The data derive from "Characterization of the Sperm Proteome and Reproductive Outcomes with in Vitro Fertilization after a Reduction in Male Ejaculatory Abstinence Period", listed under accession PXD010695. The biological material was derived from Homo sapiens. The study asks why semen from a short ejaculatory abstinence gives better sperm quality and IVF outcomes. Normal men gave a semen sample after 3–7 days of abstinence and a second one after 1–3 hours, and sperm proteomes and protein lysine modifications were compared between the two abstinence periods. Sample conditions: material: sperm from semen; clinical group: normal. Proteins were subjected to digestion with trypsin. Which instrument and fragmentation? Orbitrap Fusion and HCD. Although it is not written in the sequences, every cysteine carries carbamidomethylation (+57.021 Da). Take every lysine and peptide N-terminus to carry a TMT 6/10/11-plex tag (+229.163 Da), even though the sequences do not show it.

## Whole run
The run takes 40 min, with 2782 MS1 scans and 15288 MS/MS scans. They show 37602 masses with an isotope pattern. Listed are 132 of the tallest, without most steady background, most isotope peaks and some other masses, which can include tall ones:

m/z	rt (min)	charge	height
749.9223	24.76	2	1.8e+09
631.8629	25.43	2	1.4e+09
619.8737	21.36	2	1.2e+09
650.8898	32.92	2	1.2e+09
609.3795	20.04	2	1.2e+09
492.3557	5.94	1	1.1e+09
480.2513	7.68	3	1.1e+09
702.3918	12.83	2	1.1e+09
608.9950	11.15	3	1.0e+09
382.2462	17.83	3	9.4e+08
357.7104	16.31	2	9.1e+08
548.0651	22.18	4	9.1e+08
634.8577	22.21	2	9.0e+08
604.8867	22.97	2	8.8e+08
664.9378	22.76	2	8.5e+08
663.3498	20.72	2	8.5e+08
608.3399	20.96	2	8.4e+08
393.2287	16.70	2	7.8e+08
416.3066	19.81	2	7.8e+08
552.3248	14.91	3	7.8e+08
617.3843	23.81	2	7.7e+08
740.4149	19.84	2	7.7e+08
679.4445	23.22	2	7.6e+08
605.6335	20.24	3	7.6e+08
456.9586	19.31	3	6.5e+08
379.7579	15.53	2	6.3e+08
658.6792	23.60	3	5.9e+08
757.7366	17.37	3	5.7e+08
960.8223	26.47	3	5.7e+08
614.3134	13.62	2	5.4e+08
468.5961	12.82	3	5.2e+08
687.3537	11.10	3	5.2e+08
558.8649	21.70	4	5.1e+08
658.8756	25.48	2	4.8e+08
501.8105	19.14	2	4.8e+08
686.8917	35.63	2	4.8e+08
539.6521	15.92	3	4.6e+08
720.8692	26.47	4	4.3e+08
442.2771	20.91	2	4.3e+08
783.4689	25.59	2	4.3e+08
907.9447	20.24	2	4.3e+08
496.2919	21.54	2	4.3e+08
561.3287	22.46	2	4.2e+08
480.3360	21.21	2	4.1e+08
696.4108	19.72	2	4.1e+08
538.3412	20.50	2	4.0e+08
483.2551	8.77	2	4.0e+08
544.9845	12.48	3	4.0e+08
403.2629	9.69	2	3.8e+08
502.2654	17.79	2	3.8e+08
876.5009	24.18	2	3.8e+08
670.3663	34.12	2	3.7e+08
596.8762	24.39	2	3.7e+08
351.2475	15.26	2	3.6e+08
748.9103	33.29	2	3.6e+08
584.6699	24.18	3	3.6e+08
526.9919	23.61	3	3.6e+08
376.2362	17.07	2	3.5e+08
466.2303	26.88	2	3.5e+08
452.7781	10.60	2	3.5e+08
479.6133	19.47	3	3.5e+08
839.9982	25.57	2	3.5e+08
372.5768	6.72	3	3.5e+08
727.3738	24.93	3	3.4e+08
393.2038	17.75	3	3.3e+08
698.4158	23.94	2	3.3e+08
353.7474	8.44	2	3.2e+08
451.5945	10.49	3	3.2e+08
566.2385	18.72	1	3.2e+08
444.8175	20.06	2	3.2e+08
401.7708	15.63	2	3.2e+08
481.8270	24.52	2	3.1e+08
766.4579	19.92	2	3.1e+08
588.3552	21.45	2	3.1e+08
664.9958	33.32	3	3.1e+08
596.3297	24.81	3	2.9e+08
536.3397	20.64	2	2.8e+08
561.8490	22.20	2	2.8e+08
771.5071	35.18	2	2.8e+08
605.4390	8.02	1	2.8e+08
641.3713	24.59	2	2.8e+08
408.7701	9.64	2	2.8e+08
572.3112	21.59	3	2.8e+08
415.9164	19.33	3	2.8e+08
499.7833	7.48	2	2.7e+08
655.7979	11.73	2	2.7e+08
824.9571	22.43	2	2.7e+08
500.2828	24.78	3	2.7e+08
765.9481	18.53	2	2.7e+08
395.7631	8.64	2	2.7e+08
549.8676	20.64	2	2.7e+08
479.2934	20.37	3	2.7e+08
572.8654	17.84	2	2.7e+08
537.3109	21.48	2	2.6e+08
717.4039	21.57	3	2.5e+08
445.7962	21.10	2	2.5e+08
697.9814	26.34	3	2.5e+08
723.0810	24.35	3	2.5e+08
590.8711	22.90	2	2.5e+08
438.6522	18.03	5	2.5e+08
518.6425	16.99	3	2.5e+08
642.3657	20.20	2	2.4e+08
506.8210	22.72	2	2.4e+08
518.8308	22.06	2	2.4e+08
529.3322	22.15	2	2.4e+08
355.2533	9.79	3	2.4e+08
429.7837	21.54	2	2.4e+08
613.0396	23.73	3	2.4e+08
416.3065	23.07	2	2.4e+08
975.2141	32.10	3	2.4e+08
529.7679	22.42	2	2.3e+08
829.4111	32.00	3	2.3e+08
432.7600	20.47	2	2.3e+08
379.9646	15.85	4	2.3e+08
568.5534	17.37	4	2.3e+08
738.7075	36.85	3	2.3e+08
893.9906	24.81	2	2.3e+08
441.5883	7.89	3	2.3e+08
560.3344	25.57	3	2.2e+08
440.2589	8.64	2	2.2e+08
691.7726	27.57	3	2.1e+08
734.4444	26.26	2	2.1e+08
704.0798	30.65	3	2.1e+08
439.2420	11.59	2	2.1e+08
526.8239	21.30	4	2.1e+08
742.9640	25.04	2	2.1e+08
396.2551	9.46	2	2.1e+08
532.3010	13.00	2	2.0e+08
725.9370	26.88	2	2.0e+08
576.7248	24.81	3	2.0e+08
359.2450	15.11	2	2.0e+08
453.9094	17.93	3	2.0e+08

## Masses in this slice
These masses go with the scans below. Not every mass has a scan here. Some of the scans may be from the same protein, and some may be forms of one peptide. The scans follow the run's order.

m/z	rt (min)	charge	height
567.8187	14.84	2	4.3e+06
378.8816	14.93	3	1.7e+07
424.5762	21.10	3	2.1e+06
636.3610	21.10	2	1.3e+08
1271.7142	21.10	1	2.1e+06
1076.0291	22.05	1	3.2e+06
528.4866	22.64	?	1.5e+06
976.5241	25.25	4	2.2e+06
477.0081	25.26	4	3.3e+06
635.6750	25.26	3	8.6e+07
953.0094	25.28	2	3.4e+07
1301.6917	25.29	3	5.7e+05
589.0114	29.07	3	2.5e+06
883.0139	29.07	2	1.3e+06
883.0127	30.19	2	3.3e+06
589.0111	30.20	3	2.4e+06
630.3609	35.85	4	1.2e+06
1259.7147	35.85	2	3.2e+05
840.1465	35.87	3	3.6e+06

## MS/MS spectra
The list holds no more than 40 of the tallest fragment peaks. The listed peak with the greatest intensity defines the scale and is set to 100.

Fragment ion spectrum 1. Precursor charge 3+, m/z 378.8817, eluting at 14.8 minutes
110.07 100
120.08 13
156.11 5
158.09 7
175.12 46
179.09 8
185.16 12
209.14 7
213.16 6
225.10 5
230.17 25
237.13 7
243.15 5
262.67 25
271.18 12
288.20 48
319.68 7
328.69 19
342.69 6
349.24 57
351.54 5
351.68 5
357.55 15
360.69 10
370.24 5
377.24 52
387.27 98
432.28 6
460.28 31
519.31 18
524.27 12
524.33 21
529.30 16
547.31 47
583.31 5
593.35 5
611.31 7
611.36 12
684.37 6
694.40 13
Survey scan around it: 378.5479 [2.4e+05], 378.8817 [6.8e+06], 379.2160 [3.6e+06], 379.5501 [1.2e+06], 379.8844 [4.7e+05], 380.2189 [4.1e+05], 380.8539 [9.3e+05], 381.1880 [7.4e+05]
Best candidate: FM(+15.99)SHVIR
Confidence: 99%
Protein: Leucine-rich repeat-containing protein 37B (LRRC37B, Q96QE4)
Ion assignments: 110.07: Imm-H, 120.08: Imm-F, 158.09: y1-NH3, 175.12: y1, 185.16: int(VI-CO), 209.14: int(HV-CO), 213.16: int(VI), 225.10: int(SH), 230.17: tag ion, 237.13: int(HV), 262.67: y4++, 271.18: y2-NH3, 288.20: y2, 349.24: a1, 357.55: parent-CH4SO+++, 370.24: y3-NH3, 377.24: b1, 387.27: y3, 460.28: b2-CH4SO, 524.27: b2, 524.33: y4, 547.31: b3-CH4SO, 583.31: a3, 593.35: y5-H2O, 611.31: b3, 611.36: y5, 684.37: b4-CH4SO, 694.40: y6-CH4SO

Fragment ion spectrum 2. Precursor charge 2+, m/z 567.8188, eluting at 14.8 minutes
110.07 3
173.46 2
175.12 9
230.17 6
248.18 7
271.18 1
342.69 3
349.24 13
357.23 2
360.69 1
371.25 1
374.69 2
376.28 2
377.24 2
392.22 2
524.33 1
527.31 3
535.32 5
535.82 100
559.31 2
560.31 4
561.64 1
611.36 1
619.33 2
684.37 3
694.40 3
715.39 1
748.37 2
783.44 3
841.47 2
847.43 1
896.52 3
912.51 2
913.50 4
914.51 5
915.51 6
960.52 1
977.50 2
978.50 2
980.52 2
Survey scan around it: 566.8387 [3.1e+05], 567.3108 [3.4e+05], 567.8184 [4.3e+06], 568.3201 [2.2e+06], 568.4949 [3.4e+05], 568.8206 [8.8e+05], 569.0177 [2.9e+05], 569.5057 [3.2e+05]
The same neutral mass as scan 1, in a different charge state and at about the same time. The peaks in common include that scan's b1, y1, y4 and y5.
Best candidate: FM(+15.99)SHVIR
Confidence: 99%
Protein: Leucine-rich repeat-containing protein 37B (LRRC37B, Q96QE4)
Ion assignments: 110.07: Imm-H, 175.12: y1, 230.17: tag ion, 271.18: y2-NH3, 349.24: a1, 374.69: b4++, 377.24: b1, 524.33: y4, 535.82: parent-CH4SO++, 559.31: parent-NH3++, 611.36: y5, 684.37: b4-CH4SO, 694.40: y6-CH4SO, 748.37: b4, 783.44: b5-CH4SO, 847.43: b5, 896.52: b6-CH4SO, 960.52: b6

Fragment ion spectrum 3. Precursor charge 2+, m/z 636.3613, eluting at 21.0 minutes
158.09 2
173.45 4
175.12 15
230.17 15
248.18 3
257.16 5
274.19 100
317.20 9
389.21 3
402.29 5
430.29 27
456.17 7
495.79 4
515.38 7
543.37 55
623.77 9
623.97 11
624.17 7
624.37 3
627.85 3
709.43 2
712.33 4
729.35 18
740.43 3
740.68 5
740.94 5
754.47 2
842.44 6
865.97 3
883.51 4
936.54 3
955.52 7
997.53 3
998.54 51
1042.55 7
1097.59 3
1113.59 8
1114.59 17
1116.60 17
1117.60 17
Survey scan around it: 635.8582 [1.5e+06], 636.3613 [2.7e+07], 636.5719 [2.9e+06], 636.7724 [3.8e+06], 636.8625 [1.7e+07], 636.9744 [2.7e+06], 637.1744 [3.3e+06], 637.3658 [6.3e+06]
Best candidate: SLIPNEDVR
Confidence: 99%
Protein: Leucine-rich repeat-containing protein 37B (LRRC37B, Q96QE4)
Ion assignments: 158.09: y1-NH3, 175.12: y1, 230.17: tag ion, 257.16: y2-NH3, 274.19: y2, 317.20: b1, 389.21: y3, 402.29: a2, 430.29: b2, 456.17: int(PNED), 515.38: a3, 543.37: b3, 712.33: y6-NH3, 729.35: y6, 754.47: b5, 842.44: y7, 883.51: b6, 955.52: y8, 998.54: b7

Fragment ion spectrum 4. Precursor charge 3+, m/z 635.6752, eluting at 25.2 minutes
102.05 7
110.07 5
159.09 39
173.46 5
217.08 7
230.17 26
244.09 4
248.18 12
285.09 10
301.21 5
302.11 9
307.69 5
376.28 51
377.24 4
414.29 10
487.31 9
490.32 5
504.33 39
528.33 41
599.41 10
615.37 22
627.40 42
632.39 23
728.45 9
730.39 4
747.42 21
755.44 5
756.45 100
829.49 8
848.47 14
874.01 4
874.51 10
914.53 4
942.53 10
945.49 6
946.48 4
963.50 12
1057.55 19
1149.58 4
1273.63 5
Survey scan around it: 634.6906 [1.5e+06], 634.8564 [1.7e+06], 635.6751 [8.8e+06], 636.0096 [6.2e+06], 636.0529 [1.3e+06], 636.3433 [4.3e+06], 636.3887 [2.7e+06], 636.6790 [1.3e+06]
Best candidate: ALNVEWDTDQQK
Confidence: 99%
Protein: Leucine-rich repeat-containing protein 37B (LRRC37B, Q96QE4)
Ion assignments: 102.05: Imm-E, 159.09: Imm-W, 217.08: int(DT), 230.17: tag ion, 244.09: int(DQ), 301.21: b1, 302.11: int(WD), 376.28: y1, 414.29: b2, 487.31: y2-NH3, 504.33: y2, 528.33: b3, 599.41: a4, 615.37: y3-NH3, 627.40: b4, 632.39: y3, 728.45: a5, 730.39: y4-NH3, 747.42: y4, 756.45: b5, 848.47: y5, 914.53: a6, 942.53: b6, 945.49: y6-H2O, 946.48: y6-NH3, 963.50: y6, 1057.55: b7, 1149.58: y7, 1273.63: b9

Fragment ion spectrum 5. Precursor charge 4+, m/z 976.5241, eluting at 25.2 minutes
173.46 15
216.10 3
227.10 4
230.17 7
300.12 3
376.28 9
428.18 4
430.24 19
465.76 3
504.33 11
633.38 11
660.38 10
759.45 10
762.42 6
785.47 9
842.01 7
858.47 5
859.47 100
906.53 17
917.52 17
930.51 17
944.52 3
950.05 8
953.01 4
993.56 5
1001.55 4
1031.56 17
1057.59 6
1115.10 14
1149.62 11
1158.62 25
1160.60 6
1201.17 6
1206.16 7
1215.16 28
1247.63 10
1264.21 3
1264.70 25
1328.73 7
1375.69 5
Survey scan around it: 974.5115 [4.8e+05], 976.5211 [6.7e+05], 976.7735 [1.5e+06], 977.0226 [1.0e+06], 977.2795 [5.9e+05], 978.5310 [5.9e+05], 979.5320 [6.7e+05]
Best candidate: SLTEVTGPPTKLESSQDSLVQSETAPEEQK
Confidence: 99%
Protein: Leucine-rich repeat-containing protein 37B (LRRC37B, Q96QE4)
Ion assignments: 216.10: int(SQ), 227.10: int(PE), 230.17: tag ion, 376.28: y1, 430.24: y5++, 465.76: y6++, 504.33: y2, 633.38: y3, 660.38: b4, 759.45: b5, 762.42: y4, 785.47: b11++, 842.01: b12++, 859.47: y5, 906.53: b13++, 917.52: b7, 930.51: y6, 950.05: b14++, 993.56: b15++, 1031.56: y7, 1057.59: b16++, 1115.10: b17++, 1149.62: b18-H2O++, 1158.62: b18++, 1160.60: y8, 1206.16: b19-H2O++, 1215.16: b19++, 1247.63: y9, 1264.70: b20++, 1328.73: b21++, 1375.69: y10

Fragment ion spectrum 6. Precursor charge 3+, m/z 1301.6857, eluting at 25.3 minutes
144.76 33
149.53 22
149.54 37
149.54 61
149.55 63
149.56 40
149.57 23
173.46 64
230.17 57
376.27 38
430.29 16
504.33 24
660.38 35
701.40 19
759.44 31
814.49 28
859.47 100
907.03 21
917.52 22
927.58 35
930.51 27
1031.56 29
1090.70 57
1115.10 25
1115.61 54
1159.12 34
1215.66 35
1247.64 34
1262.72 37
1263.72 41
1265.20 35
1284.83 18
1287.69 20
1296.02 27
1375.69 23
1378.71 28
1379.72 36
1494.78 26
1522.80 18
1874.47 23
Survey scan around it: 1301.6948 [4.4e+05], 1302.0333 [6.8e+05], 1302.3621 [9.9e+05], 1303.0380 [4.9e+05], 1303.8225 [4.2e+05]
The same neutral mass as scan 5, at another charge and at about the same time. Recurring here: that scan's b17++, y1, y2, y5, y6, y7, y9 and y10.
Best candidate: SLTEVTGPPTKLESSQDSLVQSETAPEEQK
Confidence: 90%
Protein: Leucine-rich repeat-containing protein 37B (LRRC37B, Q96QE4)
Ion assignments: 230.17: tag ion, 376.27: y1, 430.29: b2, 504.33: y2, 660.38: b4, 759.44: b5, 859.47: y5, 917.52: b7, 930.51: y6, 1031.56: y7, 1115.10: b17++, 1115.61: b17++ 13C, 1247.64: y9, 1296.02: parent-NH3+++, 1375.69: y10, 1522.80: b25++

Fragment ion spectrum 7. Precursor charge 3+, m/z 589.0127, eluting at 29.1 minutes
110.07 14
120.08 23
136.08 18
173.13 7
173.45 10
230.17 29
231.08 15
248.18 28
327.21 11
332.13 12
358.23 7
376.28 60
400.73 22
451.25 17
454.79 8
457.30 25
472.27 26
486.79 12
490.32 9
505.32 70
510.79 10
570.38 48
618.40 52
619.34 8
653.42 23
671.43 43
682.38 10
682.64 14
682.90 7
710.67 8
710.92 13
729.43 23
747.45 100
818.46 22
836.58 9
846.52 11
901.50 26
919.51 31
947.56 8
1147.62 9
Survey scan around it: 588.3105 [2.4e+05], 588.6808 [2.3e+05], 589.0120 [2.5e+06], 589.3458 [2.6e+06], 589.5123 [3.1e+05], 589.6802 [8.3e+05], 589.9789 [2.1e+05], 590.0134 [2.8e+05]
Best candidate: NILTM(+15.99)TVELEK
Confidence: 99%
Protein: Leucine-rich repeat-containing protein 37B (LRRC37B, Q96QE4)
Ion assignments: 230.17: tag ion, 376.28: y1, 457.30: b2, 505.32: y2, 570.38: b3, 618.40: y3, 653.42: b4-H2O, 671.43: b4, 729.43: y4-H2O, 747.45: y4, 818.46: b5, 846.52: y5, 901.50: b6-H2O, 919.51: b6, 947.56: y6, 1147.62: b8

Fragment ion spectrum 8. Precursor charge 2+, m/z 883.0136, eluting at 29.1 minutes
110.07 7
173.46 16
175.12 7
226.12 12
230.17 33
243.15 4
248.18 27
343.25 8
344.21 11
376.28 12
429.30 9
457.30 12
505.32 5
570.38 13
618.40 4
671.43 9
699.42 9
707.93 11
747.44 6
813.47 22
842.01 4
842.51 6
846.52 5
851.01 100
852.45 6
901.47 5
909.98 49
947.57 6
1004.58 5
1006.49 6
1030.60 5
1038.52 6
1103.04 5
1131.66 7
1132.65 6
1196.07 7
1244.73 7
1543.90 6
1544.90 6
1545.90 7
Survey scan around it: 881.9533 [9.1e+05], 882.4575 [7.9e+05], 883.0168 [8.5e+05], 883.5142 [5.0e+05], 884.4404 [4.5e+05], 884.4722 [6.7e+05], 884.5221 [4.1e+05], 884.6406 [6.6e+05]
Same neutral mass as scan 7, at another charge and at about the same time. Shared peaks include that scan's b3, b4, y1, y2, y3, y4, y5 and y6.
Best candidate: NILTM(+15.99)TVELEK
Confidence: 99%
Protein: Leucine-rich repeat-containing protein 37B (LRRC37B, Q96QE4)
Ion assignments: 230.17: tag ion, 344.21: b1, 376.28: y1, 429.30: a2, 457.30: b2, 505.32: y2, 570.38: b3, 618.40: y3, 671.43: b4, 747.44: y4, 846.52: y5, 851.01: parent-CH4SO++, 947.57: y6, 1030.60: y7-CH4SO, 1244.73: y9-CH4SO

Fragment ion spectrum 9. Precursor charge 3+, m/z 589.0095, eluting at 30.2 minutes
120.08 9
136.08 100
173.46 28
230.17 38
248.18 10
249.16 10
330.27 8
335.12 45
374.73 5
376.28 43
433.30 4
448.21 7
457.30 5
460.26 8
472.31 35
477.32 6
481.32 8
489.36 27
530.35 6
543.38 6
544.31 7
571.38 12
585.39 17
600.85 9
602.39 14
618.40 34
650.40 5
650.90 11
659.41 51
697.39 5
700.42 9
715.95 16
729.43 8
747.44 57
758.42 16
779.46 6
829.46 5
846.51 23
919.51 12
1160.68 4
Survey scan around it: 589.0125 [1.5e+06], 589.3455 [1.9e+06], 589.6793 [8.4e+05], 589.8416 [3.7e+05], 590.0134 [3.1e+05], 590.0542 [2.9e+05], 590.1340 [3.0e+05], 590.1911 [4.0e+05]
The same neutral mass as scan 8, at another charge. The peaks in common include that scan's b2, y1, y3, y4 and y5.
Best candidate: NILTM(+15.99)TVELEK
Confidence: 95%
Protein: Leucine-rich repeat-containing protein 37B (LRRC37B, Q96QE4)
Ion assignments: 230.17: tag ion, 376.28: y1, 457.30: b2, 618.40: y3, 729.43: y4-H2O, 747.44: y4, 846.51: y5, 919.51: b6

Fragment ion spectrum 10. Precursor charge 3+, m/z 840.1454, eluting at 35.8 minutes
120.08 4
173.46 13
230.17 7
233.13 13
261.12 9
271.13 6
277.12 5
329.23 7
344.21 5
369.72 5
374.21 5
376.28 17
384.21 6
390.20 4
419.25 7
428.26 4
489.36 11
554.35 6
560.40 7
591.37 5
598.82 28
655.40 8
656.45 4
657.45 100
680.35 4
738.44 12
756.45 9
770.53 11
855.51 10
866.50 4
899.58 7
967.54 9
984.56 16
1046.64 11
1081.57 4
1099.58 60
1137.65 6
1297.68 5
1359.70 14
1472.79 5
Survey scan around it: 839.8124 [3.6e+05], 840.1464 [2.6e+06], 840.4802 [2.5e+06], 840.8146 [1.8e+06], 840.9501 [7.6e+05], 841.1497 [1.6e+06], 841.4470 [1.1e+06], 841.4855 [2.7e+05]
Best candidate: NPLTTVEDPYLFELPALK
Confidence: 99%
Protein: Leucine-rich repeat-containing protein 37B (LRRC37B, Q96QE4)
Ion assignments: 120.08: Imm-F, 230.17: tag ion, 233.13: int(PY-CO), 261.12: int(PY), 277.12: int(FE), 329.23: y4++, 344.21: b1, 374.21: int(PYL), 376.28: y1, 390.20: int(LFE), 489.36: y2, 554.35: b3, 560.40: y3, 655.40: b4, 657.45: y4, 738.44: b5-H2O, 756.45: b5, 770.53: y5, 855.51: b6, 899.58: y6, 984.56: b7, 1046.64: y7, 1081.57: b8-H2O, 1099.58: b8, 1359.70: b10, 1472.79: b11

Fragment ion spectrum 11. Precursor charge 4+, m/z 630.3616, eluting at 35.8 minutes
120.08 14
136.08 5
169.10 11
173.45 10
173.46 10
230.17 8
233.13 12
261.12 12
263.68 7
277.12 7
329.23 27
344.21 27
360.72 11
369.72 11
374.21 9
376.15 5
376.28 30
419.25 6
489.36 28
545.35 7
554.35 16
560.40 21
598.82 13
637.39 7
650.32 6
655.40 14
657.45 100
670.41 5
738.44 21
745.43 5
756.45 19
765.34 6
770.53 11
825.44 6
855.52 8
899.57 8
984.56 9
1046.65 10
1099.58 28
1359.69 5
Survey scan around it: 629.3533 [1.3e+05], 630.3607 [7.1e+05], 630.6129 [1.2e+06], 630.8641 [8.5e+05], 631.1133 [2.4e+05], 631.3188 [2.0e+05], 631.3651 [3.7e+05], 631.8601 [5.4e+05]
Same neutral mass as scan 10, in a different charge state and at about the same time. Recurring here: that scan's y1, y2, y3, y4, y4++, y5, y6 and y7.
Best candidate: NPLTTVEDPYLFELPALK
Confidence: 99%
Protein: Leucine-rich repeat-containing protein 37B (LRRC37B, Q96QE4)
Ion assignments: 120.08: Imm-F, 136.08: Imm-Y, 169.10: int(PA), 230.17: tag ion, 233.13: int(PY-CO), 261.12: int(PY), 277.12: int(FE), 329.23: y4++, 344.21: b1, 374.21: int(PYL), 376.15: int(DPY), 376.28: y1, 489.36: y2, 554.35: b3, 560.40: y3, 637.39: b4-H2O, 650.32: int(PYLFE), 655.40: b4, 657.45: y4, 738.44: b5-H2O, 756.45: b5, 770.53: y5, 855.52: b6, 899.57: y6, 984.56: b7, 1046.65: y7, 1099.58: b8, 1359.69: b10

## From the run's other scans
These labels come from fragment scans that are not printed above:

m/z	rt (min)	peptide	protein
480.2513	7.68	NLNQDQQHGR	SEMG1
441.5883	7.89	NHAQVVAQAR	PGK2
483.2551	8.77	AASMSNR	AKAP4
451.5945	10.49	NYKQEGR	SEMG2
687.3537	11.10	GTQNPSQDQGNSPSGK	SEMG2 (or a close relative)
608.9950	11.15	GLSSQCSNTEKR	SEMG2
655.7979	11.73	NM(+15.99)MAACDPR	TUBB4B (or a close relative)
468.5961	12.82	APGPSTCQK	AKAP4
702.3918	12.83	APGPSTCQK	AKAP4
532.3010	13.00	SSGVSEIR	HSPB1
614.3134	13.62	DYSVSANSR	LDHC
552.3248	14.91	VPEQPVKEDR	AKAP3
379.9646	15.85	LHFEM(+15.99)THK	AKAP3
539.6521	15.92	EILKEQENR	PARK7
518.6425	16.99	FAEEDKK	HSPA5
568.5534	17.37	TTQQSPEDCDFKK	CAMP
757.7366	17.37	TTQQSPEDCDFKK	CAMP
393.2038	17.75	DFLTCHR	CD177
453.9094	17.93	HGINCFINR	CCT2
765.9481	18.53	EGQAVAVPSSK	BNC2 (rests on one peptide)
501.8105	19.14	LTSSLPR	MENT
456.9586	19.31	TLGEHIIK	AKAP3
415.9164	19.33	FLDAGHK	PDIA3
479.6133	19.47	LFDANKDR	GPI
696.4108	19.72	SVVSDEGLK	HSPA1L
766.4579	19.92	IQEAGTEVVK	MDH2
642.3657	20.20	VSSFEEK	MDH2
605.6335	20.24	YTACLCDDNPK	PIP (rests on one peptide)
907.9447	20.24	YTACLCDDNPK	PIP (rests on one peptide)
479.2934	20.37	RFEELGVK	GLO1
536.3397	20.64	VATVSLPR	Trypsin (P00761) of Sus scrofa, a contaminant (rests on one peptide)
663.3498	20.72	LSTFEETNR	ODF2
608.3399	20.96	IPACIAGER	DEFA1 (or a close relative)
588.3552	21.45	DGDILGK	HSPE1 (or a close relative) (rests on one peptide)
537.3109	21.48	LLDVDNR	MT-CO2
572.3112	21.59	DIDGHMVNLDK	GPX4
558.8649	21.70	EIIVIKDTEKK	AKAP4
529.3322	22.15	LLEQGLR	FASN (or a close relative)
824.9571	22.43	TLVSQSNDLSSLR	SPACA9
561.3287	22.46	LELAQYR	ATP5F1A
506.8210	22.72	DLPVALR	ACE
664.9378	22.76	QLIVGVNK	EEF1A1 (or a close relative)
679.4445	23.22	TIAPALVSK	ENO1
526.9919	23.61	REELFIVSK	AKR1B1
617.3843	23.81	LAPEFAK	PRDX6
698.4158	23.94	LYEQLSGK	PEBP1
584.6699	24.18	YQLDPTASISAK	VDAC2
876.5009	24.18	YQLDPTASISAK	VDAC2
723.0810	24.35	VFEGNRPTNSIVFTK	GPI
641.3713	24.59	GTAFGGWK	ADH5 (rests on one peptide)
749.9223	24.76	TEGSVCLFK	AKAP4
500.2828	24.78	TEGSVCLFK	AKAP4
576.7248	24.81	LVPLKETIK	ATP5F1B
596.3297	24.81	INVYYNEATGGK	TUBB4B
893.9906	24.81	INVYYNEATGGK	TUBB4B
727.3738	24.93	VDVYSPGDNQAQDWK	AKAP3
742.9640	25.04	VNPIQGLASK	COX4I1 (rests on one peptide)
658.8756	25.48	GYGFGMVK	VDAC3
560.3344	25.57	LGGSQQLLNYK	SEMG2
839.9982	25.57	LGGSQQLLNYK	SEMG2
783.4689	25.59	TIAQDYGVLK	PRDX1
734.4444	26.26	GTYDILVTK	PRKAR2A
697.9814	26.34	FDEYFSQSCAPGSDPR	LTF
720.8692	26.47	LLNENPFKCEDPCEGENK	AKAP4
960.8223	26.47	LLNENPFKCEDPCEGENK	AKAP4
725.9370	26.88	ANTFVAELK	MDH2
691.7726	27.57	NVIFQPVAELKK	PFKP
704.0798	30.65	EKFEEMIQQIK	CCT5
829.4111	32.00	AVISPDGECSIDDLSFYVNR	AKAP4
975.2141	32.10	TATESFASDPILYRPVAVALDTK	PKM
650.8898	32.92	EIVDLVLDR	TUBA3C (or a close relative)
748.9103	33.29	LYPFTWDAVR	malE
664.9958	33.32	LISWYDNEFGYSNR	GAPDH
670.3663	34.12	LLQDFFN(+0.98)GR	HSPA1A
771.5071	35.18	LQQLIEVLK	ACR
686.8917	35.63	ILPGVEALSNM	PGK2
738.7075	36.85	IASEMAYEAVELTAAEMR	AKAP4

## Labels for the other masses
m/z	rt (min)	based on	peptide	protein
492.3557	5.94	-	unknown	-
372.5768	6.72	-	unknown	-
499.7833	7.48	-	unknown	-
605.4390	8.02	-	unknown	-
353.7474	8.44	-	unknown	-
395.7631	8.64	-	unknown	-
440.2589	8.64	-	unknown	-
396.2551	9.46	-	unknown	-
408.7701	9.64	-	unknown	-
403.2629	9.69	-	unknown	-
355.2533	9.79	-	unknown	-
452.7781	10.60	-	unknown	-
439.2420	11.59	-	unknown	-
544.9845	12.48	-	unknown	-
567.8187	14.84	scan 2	FM(+15.99)SHVIR	LRRC37B
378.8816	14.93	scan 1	FM(+15.99)SHVIR	LRRC37B
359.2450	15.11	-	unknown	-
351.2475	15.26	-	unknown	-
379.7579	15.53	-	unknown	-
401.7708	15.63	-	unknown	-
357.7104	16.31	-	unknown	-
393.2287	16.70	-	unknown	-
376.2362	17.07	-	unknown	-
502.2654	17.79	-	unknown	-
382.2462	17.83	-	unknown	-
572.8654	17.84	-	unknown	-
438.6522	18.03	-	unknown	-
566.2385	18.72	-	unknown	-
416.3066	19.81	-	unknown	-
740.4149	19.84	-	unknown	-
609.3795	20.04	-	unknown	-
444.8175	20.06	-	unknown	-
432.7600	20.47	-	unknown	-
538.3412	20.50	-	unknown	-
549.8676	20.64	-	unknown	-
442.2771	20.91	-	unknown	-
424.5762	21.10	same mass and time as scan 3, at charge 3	SLIPNEDVR	LRRC37B
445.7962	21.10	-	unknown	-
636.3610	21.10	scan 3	SLIPNEDVR	LRRC37B
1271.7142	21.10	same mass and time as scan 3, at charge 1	SLIPNEDVR	LRRC37B
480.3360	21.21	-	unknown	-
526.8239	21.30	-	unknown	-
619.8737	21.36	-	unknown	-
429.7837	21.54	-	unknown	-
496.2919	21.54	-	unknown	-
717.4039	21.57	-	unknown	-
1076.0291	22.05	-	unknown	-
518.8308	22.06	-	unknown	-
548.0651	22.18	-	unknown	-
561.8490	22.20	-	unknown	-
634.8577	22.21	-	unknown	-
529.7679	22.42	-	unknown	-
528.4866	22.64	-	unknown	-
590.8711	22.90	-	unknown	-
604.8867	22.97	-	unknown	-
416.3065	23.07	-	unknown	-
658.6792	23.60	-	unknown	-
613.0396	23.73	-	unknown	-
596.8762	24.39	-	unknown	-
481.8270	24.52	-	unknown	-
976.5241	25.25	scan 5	SLTEVTGPPTKLESSQDSLVQSETAPEEQK	LRRC37B
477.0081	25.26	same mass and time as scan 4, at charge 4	ALNVEWDTDQQK	LRRC37B
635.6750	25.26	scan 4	ALNVEWDTDQQK	LRRC37B
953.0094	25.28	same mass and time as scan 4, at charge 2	ALNVEWDTDQQK	LRRC37B
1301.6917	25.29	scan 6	SLTEVTGPPTKLESSQDSLVQSETAPEEQK	LRRC37B
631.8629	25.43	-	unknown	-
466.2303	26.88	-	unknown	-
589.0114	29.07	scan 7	NILTM(+15.99)TVELEK	LRRC37B
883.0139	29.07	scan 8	NILTM(+15.99)TVELEK	LRRC37B
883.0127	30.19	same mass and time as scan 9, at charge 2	NILTM(+15.99)TVELEK	LRRC37B
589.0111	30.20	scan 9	NILTM(+15.99)TVELEK	LRRC37B
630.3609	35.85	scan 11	NPLTTVEDPYLFELPALK	LRRC37B
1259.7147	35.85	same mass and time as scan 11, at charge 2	NPLTTVEDPYLFELPALK	LRRC37B
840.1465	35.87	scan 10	NPLTTVEDPYLFELPALK	LRRC37B

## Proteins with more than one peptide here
- Scans 1, 2, 3, 4, 5, 6, 7, 8, 9, 10 and 11: 6 peptides of Leucine-rich repeat-containing protein 37B (LRRC37B, Q96QE4). These scans cover residues 484-513, 664-681, 697-707, 808-816, 818-824 and 861-872 of its 947 residues.